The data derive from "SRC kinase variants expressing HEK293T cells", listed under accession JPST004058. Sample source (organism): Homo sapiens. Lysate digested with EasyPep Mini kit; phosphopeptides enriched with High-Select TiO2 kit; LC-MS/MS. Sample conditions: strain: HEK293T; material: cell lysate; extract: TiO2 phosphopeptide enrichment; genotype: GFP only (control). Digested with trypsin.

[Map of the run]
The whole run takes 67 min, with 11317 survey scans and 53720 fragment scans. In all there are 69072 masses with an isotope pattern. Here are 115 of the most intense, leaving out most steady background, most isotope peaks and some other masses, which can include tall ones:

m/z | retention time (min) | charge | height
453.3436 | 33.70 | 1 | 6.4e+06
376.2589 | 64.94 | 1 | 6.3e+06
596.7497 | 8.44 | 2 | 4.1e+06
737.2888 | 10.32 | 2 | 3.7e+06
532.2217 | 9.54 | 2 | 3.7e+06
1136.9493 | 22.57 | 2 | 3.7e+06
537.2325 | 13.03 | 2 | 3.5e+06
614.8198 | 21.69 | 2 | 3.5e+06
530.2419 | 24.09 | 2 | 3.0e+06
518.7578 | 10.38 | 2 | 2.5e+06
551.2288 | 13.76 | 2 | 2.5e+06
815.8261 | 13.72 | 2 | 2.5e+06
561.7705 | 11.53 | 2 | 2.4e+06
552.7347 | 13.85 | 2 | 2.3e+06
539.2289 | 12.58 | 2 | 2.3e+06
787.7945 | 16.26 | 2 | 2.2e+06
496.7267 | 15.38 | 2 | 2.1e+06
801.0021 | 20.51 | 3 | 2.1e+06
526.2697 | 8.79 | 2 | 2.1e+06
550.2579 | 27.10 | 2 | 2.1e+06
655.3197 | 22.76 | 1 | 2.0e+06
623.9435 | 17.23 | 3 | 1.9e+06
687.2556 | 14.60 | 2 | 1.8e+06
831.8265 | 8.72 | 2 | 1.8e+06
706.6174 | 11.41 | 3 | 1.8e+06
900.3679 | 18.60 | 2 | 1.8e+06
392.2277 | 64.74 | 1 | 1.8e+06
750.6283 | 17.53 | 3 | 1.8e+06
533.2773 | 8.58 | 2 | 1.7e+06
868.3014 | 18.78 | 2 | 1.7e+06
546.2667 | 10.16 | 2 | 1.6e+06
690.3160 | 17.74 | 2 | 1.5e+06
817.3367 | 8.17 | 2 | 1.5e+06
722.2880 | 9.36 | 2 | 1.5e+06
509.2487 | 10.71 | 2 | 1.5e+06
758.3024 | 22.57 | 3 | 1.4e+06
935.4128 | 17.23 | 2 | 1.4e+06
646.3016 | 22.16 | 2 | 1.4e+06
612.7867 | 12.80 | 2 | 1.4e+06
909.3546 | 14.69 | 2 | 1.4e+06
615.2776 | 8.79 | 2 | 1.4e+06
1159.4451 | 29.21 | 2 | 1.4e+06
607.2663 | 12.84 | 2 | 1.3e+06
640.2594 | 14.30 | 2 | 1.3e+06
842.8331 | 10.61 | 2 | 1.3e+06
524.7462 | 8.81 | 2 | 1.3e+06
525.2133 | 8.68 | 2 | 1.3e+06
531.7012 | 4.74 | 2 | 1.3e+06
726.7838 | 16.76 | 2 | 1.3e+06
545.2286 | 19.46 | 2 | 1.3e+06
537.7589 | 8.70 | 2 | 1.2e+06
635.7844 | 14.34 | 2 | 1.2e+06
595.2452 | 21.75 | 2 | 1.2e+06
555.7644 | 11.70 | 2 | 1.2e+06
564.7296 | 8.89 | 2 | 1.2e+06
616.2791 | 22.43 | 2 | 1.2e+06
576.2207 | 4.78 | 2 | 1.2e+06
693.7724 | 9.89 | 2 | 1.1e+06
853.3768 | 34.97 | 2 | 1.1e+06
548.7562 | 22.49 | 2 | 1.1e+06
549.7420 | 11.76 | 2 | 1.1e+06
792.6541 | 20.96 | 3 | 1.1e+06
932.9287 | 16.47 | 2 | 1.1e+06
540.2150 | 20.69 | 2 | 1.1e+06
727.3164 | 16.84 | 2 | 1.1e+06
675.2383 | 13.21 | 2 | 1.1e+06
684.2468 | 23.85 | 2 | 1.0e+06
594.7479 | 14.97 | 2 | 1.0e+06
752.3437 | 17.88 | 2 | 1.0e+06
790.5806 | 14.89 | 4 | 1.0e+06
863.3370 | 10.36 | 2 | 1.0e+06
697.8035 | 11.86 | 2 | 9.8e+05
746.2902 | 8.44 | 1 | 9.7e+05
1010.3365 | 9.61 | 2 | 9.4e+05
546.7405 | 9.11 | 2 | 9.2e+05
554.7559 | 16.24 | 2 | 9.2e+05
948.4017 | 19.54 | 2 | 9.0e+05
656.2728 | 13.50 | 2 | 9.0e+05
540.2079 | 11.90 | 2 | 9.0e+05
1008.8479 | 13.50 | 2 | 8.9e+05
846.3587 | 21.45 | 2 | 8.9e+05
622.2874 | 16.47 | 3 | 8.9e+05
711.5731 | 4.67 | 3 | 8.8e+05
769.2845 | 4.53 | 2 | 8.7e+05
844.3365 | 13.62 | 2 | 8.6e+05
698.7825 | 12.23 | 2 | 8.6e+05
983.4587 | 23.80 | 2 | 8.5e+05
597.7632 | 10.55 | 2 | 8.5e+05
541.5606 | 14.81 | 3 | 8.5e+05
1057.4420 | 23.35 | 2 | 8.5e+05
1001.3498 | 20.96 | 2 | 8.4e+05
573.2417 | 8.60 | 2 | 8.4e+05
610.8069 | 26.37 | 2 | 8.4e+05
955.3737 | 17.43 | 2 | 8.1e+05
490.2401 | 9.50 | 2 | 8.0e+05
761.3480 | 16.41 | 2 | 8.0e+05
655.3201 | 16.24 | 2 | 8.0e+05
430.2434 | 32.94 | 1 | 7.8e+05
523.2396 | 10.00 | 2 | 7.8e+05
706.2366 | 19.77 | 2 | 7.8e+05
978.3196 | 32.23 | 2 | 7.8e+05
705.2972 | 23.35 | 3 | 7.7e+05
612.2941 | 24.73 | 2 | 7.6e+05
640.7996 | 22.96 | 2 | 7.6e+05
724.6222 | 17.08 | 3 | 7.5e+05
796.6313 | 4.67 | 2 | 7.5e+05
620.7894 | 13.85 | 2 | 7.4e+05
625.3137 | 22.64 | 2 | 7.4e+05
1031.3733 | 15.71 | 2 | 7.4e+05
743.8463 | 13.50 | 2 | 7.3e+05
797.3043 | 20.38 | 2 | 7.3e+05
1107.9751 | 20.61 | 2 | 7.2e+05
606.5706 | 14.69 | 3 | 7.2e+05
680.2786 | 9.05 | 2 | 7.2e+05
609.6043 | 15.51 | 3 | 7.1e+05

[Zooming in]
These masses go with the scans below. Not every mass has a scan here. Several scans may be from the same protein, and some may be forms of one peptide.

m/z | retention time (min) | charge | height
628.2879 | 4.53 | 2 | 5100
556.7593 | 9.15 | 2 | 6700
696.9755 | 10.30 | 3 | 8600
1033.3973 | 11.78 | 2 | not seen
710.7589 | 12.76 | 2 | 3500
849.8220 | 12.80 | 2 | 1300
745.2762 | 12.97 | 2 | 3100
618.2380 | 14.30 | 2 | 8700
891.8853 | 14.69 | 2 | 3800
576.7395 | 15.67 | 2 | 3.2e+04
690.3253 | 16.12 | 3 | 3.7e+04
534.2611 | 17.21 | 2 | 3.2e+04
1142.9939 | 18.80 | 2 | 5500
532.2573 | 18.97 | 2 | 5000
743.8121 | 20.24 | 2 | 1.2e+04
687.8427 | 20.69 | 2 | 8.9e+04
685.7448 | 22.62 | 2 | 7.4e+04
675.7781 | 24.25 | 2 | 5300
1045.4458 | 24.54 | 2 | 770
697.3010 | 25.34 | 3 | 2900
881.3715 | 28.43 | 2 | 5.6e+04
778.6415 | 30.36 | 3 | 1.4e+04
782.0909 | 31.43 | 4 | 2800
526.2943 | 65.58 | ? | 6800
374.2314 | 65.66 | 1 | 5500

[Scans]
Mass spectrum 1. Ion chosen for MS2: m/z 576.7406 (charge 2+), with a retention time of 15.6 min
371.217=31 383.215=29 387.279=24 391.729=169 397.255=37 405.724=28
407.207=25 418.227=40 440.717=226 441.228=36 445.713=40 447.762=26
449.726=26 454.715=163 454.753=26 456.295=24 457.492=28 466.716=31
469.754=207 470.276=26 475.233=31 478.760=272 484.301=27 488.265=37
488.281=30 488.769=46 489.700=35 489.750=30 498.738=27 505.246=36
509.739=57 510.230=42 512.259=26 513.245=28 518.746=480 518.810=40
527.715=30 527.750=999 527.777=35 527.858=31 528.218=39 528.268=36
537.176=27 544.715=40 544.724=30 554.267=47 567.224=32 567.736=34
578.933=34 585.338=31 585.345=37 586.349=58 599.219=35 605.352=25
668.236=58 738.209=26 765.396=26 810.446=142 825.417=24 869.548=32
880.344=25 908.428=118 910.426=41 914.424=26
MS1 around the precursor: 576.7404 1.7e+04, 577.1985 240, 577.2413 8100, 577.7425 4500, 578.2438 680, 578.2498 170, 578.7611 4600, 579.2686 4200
First choice: SSS[Phospho]KES[Phospho]LVR (fair); S[Phospho]SSKES[Phospho]LVR (speculative); SS[Phospho]SKES[Phospho]LVR (speculative)
Fragment matches (best match):
387.279: y3
554.267: y4
489.700: y7 2+
599.219: b5
456.295: y4-H3PO4
585.338: y5-H3PO4
440.717: y7-H3PO4 2+
668.236: b6-H3PO4
527.750: precursor-H3PO4 2+
567.736: precursor-H2O 2+

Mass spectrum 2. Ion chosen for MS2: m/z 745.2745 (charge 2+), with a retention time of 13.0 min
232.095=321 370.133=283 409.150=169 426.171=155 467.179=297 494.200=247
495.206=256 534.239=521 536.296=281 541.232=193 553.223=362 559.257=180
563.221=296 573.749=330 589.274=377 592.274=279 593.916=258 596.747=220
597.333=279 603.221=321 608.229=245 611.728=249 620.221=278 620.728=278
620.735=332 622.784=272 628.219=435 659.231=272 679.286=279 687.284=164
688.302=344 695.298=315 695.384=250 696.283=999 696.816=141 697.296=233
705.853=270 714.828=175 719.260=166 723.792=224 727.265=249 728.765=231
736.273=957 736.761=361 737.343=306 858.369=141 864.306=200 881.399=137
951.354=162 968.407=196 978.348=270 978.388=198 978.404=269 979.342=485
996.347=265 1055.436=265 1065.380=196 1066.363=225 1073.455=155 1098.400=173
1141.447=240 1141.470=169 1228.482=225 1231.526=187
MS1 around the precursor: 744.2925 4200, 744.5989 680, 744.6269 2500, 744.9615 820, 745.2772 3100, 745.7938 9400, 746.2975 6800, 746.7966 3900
First choice: YSSSSGGS[Phospho]YEEEK (fair); YSSSSGGSY[Phospho]EEEK (speculative); YSSSS[Phospho]GGSYEEEK (speculative)
Fragment matches (best match):
534.239: y4
697.296: y5
864.306: y6
978.348: y8
1065.380: y9
620.221: y11 2+
679.286: y5-H2O
1141.470: y11-H3PO4
1228.482: y12-H3PO4
608.229: b7-H2O
696.283: precursor-H3PO4 2+
736.273: precursor-H2O 2+
736.761: precursor-NH3 2+
232.095: int(SSG)
620.728: y11 2+ 13C

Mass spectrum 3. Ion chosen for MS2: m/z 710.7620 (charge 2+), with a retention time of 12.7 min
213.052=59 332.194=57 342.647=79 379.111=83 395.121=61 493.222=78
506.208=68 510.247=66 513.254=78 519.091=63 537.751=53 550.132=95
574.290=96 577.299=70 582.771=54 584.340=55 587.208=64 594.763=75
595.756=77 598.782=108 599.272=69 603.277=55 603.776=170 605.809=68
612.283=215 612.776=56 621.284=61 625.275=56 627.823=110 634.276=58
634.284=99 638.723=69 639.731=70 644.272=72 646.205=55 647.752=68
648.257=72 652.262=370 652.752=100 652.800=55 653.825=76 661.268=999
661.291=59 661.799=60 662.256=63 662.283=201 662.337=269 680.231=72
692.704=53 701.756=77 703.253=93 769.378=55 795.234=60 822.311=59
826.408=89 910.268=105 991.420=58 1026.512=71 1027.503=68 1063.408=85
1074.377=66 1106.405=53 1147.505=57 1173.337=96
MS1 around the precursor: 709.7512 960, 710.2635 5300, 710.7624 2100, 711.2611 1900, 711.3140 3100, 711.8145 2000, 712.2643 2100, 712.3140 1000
First choice: KSS[Phospho]TS[Phospho]GSDFDTK at M+1 (speculative); KSS[Phospho]TSGS[Phospho]DFDTK at M+1 (speculative); KSSTS[Phospho]GS[Phospho]DFDTK at M+1 (speculative)
Fragment matches (best match):
510.247: y4
625.275: y5
646.205: y11 2+
795.234: b7
910.268: b8
493.222: y4-NH3
1106.405: y10-H3PO4
1074.377: b10-H3PO4
661.268: precursor-H3PO4 2+
701.756: precursor-NH3 2+

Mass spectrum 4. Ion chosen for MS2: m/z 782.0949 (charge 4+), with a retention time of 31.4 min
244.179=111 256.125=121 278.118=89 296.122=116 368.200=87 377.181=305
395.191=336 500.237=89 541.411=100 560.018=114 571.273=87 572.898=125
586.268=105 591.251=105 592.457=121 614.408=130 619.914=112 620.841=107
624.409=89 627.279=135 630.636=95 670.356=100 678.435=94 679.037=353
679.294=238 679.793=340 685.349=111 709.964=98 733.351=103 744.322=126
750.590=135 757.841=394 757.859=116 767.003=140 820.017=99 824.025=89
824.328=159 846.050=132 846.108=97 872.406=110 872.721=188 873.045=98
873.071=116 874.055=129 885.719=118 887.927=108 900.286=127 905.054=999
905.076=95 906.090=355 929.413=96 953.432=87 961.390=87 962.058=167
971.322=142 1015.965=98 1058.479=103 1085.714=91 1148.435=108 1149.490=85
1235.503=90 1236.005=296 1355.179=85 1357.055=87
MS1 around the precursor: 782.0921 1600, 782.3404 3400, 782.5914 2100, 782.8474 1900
First choice: EPSVPASC[Carbamidomethyl]AVSATYERS[Phospho]PS[Phospho]PAHLPDDPK (speculative); EPSVPASC[Carbamidomethyl]AVSATY[Phospho]ERSPS[Phospho]PAHLPDDPK (speculative); EPSVPASC[Carbamidomethyl]AVS[Phospho]ATYERSPS[Phospho]PAHLPDDPK (speculative)
Fragment matches (best match):
571.273: y5
627.279: y11 2+
709.964: y18 3+
1149.490: y20 2+
820.017: y21 3+
1357.055: y24 2+
905.054: y24 3+
961.390: b26 3+
296.122: b3-H2O
395.191: b4-H2O
586.268: int(PASC[Carbamidomethyl]AV)

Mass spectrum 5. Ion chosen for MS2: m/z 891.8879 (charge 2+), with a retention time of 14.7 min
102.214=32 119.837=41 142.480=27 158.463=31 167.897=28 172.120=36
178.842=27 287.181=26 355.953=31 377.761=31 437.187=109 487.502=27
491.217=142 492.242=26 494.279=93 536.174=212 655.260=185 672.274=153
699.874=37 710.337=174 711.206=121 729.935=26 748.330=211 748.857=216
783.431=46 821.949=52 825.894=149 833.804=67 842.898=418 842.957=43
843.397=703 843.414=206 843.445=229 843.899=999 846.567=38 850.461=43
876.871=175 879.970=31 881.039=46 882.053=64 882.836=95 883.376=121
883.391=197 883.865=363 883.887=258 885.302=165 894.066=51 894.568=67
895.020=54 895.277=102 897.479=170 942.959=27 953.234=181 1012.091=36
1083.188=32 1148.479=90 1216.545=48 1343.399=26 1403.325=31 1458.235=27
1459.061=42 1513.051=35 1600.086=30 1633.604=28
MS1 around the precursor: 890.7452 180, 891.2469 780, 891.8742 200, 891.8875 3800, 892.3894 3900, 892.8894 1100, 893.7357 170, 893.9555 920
First choice: TSTSNS[Phospho]NNNASLHEVK (tentative); TSTS[Phospho]NSNNNASLHEVK (speculative); TST[Phospho]SNSNNNASLHEVK (speculative)
Fragment matches (best match):
783.431: y7
897.479: y8
491.217: b5
494.279: y4-H2O
748.857: y14-H3PO4 2+
842.898: precursor-H3PO4 2+
883.376: precursor-NH3 2+
843.397: precursor-H3PO4 2+ 13C
843.899: precursor-H3PO4 2+ 13C2

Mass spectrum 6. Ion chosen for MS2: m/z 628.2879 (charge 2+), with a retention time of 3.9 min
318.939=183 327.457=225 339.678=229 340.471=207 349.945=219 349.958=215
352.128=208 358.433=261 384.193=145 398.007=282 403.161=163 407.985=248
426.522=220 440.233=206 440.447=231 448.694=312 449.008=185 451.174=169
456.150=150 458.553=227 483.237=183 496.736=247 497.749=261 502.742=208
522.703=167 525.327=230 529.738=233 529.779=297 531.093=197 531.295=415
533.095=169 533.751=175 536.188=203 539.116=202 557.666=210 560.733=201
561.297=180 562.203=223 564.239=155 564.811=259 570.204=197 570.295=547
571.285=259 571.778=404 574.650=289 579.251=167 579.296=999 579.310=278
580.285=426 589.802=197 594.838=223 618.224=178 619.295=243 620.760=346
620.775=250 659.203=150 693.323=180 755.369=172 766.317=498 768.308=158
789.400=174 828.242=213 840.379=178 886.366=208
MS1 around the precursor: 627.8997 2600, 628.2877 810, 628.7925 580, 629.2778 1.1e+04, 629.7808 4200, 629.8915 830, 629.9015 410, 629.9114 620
First choice: KGPSS[Phospho]TGASGQAK (speculative); KGPSST[Phospho]GASGQAK (speculative); KGPS[Phospho]STGASGQAK (speculative); KGPSSTGAS[Phospho]GQAK (speculative)
Fragment matches (best match):
561.297: y6
886.366: y9
564.239: y12 2+
766.317: b8
755.369: b9-H3PO4
579.296: precursor-H3PO4 2+

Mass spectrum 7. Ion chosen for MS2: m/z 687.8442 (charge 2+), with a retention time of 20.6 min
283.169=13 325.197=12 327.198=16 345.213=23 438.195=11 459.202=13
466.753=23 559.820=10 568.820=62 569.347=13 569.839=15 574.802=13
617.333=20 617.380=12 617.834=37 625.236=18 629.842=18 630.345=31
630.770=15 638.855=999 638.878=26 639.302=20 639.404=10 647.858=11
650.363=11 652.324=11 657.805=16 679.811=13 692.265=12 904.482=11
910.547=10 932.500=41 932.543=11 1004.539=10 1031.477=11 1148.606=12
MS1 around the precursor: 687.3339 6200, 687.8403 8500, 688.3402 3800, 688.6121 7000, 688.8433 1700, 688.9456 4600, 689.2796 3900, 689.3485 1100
First choice: GT[Phospho]LTS[Phospho]LALLPTK (speculative); GTLT[Phospho]S[Phospho]LALLPTK (speculative); GT[Phospho]LT[Phospho]SLALLPTK (speculative)
Fragment matches (best match):
345.213: y3
568.820: y10 2+
327.198: y3-H2O
904.482: y8-H2O
559.820: y10-H2O 2+
932.500: b9-H3PO4
638.855: precursor-H3PO4 2+

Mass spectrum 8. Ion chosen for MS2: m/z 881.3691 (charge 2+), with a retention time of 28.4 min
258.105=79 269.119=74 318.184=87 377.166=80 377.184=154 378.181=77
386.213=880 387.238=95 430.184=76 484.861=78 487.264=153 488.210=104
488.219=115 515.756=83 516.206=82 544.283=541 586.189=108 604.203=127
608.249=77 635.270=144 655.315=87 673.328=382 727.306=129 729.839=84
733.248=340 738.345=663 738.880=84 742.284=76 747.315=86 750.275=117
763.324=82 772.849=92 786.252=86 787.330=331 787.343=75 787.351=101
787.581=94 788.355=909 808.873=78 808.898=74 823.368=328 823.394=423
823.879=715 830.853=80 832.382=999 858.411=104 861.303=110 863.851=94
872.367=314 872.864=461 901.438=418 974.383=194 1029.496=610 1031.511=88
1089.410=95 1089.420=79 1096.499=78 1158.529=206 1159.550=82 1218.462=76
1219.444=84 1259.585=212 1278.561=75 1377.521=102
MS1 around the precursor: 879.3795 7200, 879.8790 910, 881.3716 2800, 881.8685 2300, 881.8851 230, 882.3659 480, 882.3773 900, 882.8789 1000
First choice: TSS[Phospho]FTEQLDEGTPNR (good)
Fragment matches:
386.213: y3
487.264: y4
544.283: y5
673.328: y6
788.355: y7
901.438: y8
1029.496: y9
1158.529: y10
1259.585: y11
787.330: y13 2+
830.853: y14 2+
604.203: b5
733.248: b6
861.303: b7
974.383: b8
1089.410: b9
1218.462: b10
655.315: y6-H2O
738.345: y13-H3PO4 2+
258.105: b3-H3PO4
586.189: b5-H2O
635.270: b6-H3PO4
763.324: b7-H3PO4
1278.561: b12-H3PO4
832.382: precursor-H3PO4 2+
872.367: precursor-H2O 2+
872.864: precursor-NH3 2+

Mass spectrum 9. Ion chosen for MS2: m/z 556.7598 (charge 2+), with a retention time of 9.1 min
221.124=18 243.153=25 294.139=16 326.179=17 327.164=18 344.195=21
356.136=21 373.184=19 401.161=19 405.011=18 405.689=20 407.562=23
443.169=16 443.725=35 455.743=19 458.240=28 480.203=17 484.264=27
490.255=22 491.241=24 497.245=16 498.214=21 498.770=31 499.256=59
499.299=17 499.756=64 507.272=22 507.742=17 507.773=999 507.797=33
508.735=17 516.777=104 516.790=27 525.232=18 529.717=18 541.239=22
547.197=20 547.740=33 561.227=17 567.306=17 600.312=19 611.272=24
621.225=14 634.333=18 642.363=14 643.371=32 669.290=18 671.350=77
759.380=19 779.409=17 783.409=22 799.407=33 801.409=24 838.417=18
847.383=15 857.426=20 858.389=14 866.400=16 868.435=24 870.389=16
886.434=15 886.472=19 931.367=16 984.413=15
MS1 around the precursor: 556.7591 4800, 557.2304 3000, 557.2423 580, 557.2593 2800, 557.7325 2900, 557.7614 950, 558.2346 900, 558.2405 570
First choice: RSEANLQS[Phospho]K (firm)
Fragment matches:
669.290: y5
373.184: b3
671.350: b6
799.407: b7
344.195: y3-H3PO4
642.363: y6-H3PO4
541.239: b5-NH3
868.435: b8-H3PO4
507.773: precursor-H3PO4 2+

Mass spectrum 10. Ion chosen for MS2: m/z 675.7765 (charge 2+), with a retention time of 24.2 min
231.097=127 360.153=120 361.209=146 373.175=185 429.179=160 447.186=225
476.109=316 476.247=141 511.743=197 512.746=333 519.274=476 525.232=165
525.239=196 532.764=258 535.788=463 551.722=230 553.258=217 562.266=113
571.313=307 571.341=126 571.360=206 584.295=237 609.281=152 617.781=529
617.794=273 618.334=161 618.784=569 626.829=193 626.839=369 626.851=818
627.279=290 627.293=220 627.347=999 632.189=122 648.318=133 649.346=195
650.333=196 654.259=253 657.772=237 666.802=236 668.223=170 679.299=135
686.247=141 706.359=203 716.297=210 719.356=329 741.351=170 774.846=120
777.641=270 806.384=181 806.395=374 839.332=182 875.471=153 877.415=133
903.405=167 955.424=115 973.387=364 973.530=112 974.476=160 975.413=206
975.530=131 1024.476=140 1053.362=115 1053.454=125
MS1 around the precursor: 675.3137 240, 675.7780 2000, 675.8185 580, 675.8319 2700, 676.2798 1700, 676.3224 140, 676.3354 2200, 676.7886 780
First choice: ETFS[Phospho]SAEGTVDK (good)
Fragment matches:
361.209: y3
519.274: y5
648.318: y6
719.356: y7
806.384: y8
973.387: y9
231.097: b2
632.189: b5
511.743: y10-H3PO4 2+
551.722: y10-H2O 2+
562.266: y11-H3PO4 2+
360.153: b3-H2O
447.186: b4-H3PO4

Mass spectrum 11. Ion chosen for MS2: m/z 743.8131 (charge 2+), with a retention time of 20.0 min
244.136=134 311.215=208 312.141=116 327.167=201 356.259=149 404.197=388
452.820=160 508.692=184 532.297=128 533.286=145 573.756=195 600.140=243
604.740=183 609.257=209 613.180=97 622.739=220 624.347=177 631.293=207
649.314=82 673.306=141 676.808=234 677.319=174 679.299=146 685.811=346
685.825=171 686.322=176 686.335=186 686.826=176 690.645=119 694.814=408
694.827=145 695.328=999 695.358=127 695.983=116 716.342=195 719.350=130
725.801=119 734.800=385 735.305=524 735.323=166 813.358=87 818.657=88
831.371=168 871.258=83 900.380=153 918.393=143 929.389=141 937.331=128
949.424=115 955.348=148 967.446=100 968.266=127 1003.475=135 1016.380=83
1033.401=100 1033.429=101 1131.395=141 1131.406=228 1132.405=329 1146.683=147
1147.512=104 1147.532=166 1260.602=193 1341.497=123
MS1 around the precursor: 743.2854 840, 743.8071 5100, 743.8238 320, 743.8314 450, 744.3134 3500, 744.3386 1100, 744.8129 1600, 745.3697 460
First choice: ELLDSDS[Phospho]DKPC[Carbamidomethyl]K (good); ELLDS[Phospho]DSDKPC[Carbamidomethyl]K (speculative)
Fragment matches (best match):
404.197: y3
532.297: y4
1016.380: y8
508.692: y8 2+
1131.406: y9
679.299: y11 2+
673.306: b6
716.342: y6-H3PO4
831.371: y7-H3PO4
918.393: y8-H3PO4
1033.429: y9-H3PO4
573.756: y10-H3PO4 2+
937.331: b8-H2O
694.827: precursor-H3PO4 2+
734.800: precursor-H2O 2+
735.305: precursor-NH3 2+

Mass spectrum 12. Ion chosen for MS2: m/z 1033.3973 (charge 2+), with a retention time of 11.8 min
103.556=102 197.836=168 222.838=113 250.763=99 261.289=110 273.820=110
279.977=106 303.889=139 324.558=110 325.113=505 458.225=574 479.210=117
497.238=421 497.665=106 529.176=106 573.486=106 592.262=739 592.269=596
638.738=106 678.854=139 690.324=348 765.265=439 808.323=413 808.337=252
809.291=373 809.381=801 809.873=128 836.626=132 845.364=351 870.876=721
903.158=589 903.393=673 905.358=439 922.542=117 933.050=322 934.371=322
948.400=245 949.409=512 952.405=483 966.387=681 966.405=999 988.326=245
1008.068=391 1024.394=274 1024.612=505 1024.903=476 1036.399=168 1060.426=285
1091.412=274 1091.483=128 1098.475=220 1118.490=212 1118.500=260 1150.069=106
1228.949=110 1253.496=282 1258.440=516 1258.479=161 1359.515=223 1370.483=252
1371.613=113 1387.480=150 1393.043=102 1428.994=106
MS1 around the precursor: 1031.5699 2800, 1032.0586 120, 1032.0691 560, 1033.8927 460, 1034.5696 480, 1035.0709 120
First choice: EIQSGSS[Phospho]SSDAEESSEDNK (speculative); EIQSGSSS[Phospho]SDAEESSEDNK (speculative); EIQSGSSSS[Phospho]DAEESSEDNK (speculative); EIQS[Phospho]GSSSSDAEESSEDNK (speculative)
Fragment matches (best match):
592.262: y5
808.337: y7
458.225: b4
1258.440: b12
1387.480: b13
497.238: b5-H2O
845.364: b9-H3PO4
1370.483: b13-NH3
1024.394: precursor-H2O 2+
1024.903: precursor-H2O 2+ 13C

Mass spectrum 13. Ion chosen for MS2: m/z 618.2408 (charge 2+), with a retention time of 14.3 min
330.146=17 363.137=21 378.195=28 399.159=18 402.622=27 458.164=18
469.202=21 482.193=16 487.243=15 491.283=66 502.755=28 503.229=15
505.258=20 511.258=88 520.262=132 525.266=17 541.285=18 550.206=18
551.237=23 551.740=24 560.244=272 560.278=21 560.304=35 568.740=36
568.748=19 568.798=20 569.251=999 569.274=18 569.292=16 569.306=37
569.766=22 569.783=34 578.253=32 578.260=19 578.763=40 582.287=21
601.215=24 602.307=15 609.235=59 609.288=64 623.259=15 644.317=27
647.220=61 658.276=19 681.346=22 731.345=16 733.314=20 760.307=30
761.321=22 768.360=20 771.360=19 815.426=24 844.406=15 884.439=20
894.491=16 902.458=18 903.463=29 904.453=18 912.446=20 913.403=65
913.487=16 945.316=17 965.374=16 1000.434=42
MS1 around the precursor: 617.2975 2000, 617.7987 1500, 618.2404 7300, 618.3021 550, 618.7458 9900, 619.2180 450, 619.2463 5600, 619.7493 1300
First choice: HSSS[Phospho]VS[Phospho]LSSGK (tentative); HSS[Phospho]SVS[Phospho]LSSGK (tentative); HS[Phospho]SSVS[Phospho]LSSGK (speculative)
Fragment matches (best match):
378.195: y4
491.283: y5
658.276: y6
945.316: b8
560.304: y6-H3PO4
913.403: y9-H3PO4
1000.434: y10-H3PO4
647.220: b6-H3PO4
760.307: b7-H3PO4
569.251: precursor-H3PO4 2+
609.235: precursor-H2O 2+

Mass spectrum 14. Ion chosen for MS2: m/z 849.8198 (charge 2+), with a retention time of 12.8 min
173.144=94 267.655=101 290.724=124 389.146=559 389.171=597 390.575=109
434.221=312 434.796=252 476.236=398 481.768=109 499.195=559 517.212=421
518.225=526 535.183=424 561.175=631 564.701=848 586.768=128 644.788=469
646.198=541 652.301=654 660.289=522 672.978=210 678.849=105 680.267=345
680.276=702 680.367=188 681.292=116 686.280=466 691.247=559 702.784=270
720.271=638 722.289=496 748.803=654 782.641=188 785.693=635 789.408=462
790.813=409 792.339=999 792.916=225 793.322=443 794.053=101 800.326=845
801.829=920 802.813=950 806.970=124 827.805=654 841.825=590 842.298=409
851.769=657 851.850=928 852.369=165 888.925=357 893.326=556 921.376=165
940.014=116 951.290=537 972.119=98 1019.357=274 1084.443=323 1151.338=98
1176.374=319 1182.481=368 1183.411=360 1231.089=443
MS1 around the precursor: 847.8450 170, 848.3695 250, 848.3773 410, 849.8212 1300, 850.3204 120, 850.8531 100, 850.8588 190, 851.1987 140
First choice: MEQQYESS[Phospho]SDGTEK (speculative); MEQQYESSS[Phospho]DGTEK (speculative); MEQQYES[Phospho]SSDGTEK (speculative)
Fragment matches (best match):
434.221: y4
1019.357: y9
389.146: b3
680.267: b5
792.339: y8-H3PO4
921.376: y9-H3PO4
1084.443: y10-H3PO4
499.195: b4-H2O

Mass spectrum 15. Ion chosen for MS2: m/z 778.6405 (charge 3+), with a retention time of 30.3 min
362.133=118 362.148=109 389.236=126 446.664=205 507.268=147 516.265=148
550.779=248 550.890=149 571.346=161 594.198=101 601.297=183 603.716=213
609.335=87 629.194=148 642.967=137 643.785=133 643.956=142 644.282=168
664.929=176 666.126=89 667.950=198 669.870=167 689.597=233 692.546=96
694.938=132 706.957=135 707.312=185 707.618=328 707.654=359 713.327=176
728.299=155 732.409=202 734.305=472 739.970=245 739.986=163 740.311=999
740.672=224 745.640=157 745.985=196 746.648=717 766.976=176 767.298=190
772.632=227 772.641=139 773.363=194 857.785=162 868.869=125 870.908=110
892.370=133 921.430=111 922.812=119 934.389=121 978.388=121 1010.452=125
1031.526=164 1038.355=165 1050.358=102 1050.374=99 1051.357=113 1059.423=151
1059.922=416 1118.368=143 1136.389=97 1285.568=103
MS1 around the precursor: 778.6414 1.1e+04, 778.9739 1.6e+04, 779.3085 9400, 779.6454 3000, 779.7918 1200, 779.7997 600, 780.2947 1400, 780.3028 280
First choice: DTY[Phospho]SDRSGSSS[Phospho]PDSEITELK (speculative); DTYSDRS[Phospho]GSSS[Phospho]PDSEITELK (speculative); DTYS[Phospho]DRSGSSS[Phospho]PDSEITELK (speculative); DTYSDRSGS[Phospho]SS[Phospho]PDSEITELK (speculative)
Fragment matches (best match):
389.236: y3
732.409: y6
1031.526: y9
516.265: y9 2+
1285.568: y11
1059.423: y18 2+
1136.389: b10
922.812: b16 2+
507.268: y9-H2O 2+
550.779: y10-H3PO4 2+
1118.368: b10-H2O
745.985: precursor-H3PO4 3+
772.641: precursor-H2O 3+

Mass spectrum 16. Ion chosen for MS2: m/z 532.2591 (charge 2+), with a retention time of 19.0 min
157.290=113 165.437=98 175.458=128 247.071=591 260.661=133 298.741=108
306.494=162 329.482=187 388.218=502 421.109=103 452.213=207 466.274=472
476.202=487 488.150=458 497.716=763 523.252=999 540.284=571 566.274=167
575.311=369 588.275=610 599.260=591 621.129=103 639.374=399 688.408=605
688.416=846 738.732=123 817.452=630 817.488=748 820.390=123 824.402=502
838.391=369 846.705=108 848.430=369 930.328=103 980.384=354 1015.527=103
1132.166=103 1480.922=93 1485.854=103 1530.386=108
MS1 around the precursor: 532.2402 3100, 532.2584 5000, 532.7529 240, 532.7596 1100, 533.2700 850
First choice: DMEIAQTQK (good)
Fragment matches:
575.311: y5
688.408: y6
817.452: y7
247.071: b2
523.252: precursor-H2O 2+

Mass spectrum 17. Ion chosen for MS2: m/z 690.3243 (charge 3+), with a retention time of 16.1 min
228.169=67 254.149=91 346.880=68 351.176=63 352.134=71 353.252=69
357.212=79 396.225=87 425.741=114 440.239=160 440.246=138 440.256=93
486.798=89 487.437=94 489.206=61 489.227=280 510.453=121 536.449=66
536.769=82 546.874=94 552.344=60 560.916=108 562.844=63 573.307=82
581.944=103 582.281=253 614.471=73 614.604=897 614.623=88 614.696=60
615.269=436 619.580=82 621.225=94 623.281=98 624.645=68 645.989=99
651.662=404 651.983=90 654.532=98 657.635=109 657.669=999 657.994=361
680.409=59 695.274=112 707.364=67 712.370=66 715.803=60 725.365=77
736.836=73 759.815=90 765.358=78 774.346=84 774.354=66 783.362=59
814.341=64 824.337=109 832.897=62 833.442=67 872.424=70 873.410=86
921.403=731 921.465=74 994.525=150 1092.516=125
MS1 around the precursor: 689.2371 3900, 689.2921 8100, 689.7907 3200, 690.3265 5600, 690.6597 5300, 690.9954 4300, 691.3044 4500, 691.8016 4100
First choice: VKPVGAAGGSST[Phospho]PS[Phospho]PRPSTR (speculative); VKPVGAAGGS[Phospho]STPS[Phospho]PRPSTR (speculative); VKPVGAAGGSS[Phospho]TPS[Phospho]PRPSTR (speculative); VKPVGAAGGSST[Phospho]PSPRPS[Phospho]TR (speculative)
Fragment matches (best match):
357.212: y6 2+
489.227: y8 2+
695.274: y12 2+
921.403: y18 2+
614.604: y18 3+
228.169: b2
552.344: b6
680.409: b8
1092.516: b12
440.246: y8-H3PO4 2+
774.354: y16-H3PO4 2+
814.341: y16-H2O 2+
872.424: y18-H3PO4 2+
994.525: b12-H3PO4
657.669: precursor-H3PO4 3+
254.149: int(PVG)
396.225: int(PVGAA)

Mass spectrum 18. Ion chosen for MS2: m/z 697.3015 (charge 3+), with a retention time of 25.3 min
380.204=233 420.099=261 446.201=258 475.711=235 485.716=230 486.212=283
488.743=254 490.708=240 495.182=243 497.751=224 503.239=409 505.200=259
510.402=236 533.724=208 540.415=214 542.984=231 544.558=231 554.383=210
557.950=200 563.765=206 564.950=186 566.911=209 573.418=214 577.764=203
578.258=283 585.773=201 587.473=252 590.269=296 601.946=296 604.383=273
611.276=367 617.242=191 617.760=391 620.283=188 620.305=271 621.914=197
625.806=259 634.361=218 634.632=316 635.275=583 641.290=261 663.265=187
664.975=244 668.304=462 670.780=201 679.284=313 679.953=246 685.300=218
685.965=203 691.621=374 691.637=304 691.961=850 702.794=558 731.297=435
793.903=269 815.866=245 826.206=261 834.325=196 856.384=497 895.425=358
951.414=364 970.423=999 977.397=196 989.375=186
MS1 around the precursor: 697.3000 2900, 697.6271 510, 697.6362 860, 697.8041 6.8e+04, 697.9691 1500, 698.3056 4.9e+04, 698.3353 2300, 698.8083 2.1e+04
First choice: STPSHGS[Phospho]VSSLNSTGSLS[Phospho]PK (tentative); STPSHGSVS[Phospho]SLNSTGSLS[Phospho]PK (speculative); STPSHGSVSS[Phospho]LNSTGSLS[Phospho]PK (speculative)
Fragment matches (best match):
611.276: y5
668.304: y6
856.384: y8
970.423: y9
485.716: y9 2+
585.773: y11 2+
951.414: y18 2+
617.760: b12 2+
620.283: y12-H2O 2+
989.375: b10-H2O
495.182: b10-H2O 2+
702.794: b14-H2O 2+
731.297: b15-H2O 2+
691.621: precursor-NH3 3+
691.961: precursor-NH3 3+ 13C

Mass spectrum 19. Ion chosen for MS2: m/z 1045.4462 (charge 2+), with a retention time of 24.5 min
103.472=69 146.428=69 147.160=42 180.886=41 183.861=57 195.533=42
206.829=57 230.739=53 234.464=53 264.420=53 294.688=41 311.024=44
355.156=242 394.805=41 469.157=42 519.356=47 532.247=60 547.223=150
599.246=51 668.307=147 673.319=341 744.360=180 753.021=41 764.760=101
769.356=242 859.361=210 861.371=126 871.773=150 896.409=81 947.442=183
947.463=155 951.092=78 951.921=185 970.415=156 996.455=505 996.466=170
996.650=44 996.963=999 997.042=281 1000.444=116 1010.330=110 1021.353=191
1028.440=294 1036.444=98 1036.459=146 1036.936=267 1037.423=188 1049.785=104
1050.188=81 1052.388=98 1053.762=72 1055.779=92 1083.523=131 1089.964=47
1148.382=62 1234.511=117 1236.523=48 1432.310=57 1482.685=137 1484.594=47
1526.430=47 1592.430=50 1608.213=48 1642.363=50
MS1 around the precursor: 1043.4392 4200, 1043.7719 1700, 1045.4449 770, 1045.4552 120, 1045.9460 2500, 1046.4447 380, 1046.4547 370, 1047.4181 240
First choice: STPSHGSVSS[Phospho]LNSTGSLS[Phospho]PK (speculative); STPSHGS[Phospho]VSSLNSTGSLS[Phospho]PK (speculative); STPSHGSVS[Phospho]SLNSTGSLS[Phospho]PK (speculative); S[Phospho]TPSHGSVSSLNSTGSLS[Phospho]PK (speculative)
Fragment matches (best match):
668.307: y6
769.356: y7
970.415: y9
1083.523: y10
859.361: y16 2+
1234.511: b12
1482.685: y15-H3PO4
355.156: b4-H2O
996.455: precursor-H3PO4 2+
1036.444: precursor-H2O 2+
1036.936: precursor-NH3 2+
996.963: precursor-H3PO4 2+ 13C

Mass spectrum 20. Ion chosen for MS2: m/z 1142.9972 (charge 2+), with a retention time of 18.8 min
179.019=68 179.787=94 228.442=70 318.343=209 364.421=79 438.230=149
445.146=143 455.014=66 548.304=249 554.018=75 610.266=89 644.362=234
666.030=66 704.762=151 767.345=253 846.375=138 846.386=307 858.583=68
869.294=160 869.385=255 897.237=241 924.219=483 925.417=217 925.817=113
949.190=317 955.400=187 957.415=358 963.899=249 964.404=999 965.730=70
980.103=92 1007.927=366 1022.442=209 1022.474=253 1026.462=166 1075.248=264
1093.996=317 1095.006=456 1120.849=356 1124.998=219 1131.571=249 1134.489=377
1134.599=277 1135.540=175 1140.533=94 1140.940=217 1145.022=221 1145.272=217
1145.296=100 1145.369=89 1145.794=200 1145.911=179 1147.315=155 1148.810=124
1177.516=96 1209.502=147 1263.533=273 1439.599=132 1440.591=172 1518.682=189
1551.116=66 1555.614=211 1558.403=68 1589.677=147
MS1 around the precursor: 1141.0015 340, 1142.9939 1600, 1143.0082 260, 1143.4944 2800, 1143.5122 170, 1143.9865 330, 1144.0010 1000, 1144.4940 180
First choice: no peptide assigned

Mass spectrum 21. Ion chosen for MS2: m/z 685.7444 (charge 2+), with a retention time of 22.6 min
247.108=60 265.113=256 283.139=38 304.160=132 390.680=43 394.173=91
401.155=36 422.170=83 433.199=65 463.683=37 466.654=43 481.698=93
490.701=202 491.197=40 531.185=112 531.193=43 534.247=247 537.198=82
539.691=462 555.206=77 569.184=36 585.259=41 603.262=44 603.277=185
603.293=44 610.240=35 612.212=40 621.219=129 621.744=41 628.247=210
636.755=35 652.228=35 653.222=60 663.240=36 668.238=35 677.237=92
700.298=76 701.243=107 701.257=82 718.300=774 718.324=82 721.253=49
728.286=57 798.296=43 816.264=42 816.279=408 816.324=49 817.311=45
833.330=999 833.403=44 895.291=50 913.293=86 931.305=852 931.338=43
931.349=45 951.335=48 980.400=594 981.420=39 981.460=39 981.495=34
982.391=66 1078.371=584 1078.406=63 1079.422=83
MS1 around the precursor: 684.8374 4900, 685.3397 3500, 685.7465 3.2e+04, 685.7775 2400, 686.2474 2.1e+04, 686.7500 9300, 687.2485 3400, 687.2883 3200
First choice: EYFDDS[Phospho]TEER (firm)
Fragment matches:
304.160: y2
433.199: y3
534.247: y4
701.257: y5
816.279: y6
931.305: y7
1078.371: y8
539.691: y8 2+
621.219: y9 2+
555.206: b4
603.277: y5-H3PO4
718.300: y6-H3PO4
833.330: y7-H3PO4
913.293: y7-H2O
980.400: y8-H3PO4
490.701: y8-H3PO4 2+
531.185: y8-NH3 2+
612.212: y9-H2O 2+
422.170: b3-H2O
537.198: b4-H2O
652.228: b5-H2O
265.113: a2
636.755: precursor-H3PO4 2+
677.237: precursor-NH3 2+

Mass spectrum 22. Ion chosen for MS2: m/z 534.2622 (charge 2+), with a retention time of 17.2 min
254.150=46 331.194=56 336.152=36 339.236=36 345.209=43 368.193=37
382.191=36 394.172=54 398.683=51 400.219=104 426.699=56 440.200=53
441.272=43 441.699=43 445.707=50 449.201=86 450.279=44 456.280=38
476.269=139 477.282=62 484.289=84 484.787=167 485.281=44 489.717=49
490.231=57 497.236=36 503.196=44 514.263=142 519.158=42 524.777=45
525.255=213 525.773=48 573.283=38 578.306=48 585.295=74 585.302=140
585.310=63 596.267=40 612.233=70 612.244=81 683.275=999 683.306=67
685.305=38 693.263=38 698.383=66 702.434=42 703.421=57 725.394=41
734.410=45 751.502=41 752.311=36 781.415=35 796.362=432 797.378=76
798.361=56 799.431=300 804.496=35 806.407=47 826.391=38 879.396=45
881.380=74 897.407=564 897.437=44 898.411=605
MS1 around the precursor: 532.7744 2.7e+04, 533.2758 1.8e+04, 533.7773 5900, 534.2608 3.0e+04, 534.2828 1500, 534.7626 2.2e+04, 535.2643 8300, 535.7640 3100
First choice: AVTIANS[Phospho]PSK (good); AVTIANSPS[Phospho]K (speculative)
Fragment matches (best match):
331.194: y3
612.244: y5
683.275: y6
796.362: y7
398.683: y7 2+
897.407: y8
449.201: y8 2+
456.280: b5
400.219: y4-H3PO4
514.263: y5-H3PO4
585.302: y6-H3PO4
698.383: y7-H3PO4
799.431: y8-H3PO4
879.396: y8-H2O
440.200: y8-H2O 2+
490.231: y9-NH3 2+
254.150: b3-H2O
525.255: precursor-H2O 2+
898.411: y8 13C

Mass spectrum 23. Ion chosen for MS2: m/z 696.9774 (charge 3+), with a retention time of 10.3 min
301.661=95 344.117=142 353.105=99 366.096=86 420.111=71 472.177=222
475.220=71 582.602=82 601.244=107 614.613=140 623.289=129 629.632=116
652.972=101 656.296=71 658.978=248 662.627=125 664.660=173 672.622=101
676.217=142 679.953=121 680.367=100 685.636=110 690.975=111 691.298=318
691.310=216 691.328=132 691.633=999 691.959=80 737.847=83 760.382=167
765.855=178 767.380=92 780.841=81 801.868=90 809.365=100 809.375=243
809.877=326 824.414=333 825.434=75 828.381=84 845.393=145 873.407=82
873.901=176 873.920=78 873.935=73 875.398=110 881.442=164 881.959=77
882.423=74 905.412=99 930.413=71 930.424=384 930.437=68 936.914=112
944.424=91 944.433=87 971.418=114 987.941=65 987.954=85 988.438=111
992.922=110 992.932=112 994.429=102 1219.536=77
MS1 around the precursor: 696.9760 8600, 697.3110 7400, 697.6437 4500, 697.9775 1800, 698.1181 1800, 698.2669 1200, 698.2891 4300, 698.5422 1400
First choice: NDNGASGQTSESIKKS[Phospho]EEK (good)
Fragment matches:
828.381: y6
765.855: y13 2+
809.375: y14 2+
873.407: y16 2+
582.602: y16 3+
930.424: y17 2+
987.941: y18 2+
344.117: b3
472.177: b5
301.661: y5-H3PO4 2+
760.382: y14-H3PO4 2+
824.414: y16-H3PO4 2+
881.442: y17-H3PO4 2+
690.975: precursor-H2O 3+
691.298: precursor-NH3 3+
691.310: precursor-H2O 3+ 13C
809.877: y14 2+ 13C
988.438: y18 2+ 13C

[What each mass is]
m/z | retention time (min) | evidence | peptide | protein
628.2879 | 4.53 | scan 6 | KGPSS[Phospho]TGASGQAK (site uncertain) | SLTM
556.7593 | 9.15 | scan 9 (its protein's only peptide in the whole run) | RSEANLQS[Phospho]K | P2RY1 (rests on one peptide)
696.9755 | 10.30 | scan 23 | NDNGASGQTSESIKKS[Phospho]EEK | SLTM
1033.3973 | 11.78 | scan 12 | EIQSGSS[Phospho]SSDAEESSEDNK (only a guess) | ATRX, if the peptide is right
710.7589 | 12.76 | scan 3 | KSS[Phospho]TS[Phospho]GSDFDTK at M+1 (only a guess) | ATRX, if the peptide is right
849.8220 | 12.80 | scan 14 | MEQQYESS[Phospho]SDGTEK (site uncertain) | ATRX
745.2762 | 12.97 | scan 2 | YSSSSGGS[Phospho]YEEEK (site uncertain) | FRYL
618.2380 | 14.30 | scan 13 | HSSS[Phospho]VS[Phospho]LSSGK (site uncertain) | SLAIN1
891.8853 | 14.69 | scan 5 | TSTSNS[Phospho]NNNASLHEVK (site uncertain) | CCDC88A
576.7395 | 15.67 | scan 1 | SSS[Phospho]KES[Phospho]LVR (site uncertain) | GOLGA4
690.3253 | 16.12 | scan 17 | VKPVGAAGGSST[Phospho]PS[Phospho]PRPSTR (only a guess) | KLRG2, if the peptide is right
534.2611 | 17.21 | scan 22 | AVTIANS[Phospho]PSK (site uncertain) | SRFBP1
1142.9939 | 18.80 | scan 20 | unknown | -
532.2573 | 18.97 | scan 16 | DMEIAQTQK | MAP4
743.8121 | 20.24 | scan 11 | ELLDSDS[Phospho]DKPC[Carbamidomethyl]K (site uncertain) | BPTF
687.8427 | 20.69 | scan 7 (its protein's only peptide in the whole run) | GT[Phospho]LTS[Phospho]LALLPTK (only a guess) | WDR81, if the peptide is right (rests on one peptide)
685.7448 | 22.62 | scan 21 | EYFDDS[Phospho]TEER | SRFBP1
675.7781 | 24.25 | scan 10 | ETFS[Phospho]SAEGTVDK | ATRX
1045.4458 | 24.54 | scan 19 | STPSHGSVSS[Phospho]LNSTGSLS[Phospho]PK (only a guess) | EPS15L1, if the peptide is right
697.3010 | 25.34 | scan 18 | STPSHGS[Phospho]VSSLNSTGSLS[Phospho]PK (only a guess) | EPS15L1, if the peptide is right
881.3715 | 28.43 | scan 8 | TSS[Phospho]FTEQLDEGTPNR | GOLGA4
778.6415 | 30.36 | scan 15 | DTY[Phospho]SDRSGSSS[Phospho]PDSEITELK (only a guess) | CTPS1, if the peptide is right
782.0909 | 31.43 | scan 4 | EPSVPASC[Carbamidomethyl]AVSATYERS[Phospho]PS[Phospho]PAHLPDDPK (only a guess) | LARP4B, if the peptide is right
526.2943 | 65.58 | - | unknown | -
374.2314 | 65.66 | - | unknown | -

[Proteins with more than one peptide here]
- Scans 1 and 8: 2 peptides of Golgin subfamily A member 4 (GOLGA4, Q13439). These scans cover residues 39-53 and 87-95 of its 2230 residues.
- Scans 6 and 23: 2 peptides of SAFB-like transcription modulator (SLTM, Q9NWH9). These scans cover residues 340-352 and 528-546 of its 1034 residues.
- Scans 10 and 14: 2 peptides of Transcriptional regulator ATRX (ATRX, P46100). These scans cover residues 886-897 and 1005-1018 of its 2492 residues. Scans 3 and 12 may belong here too.
- Scans 21 and 22: 2 peptides of Serum response factor-binding protein 1 (SRFBP1, Q8NEF9). These scans cover residues 197-206 and 259-268 of its 429 residues.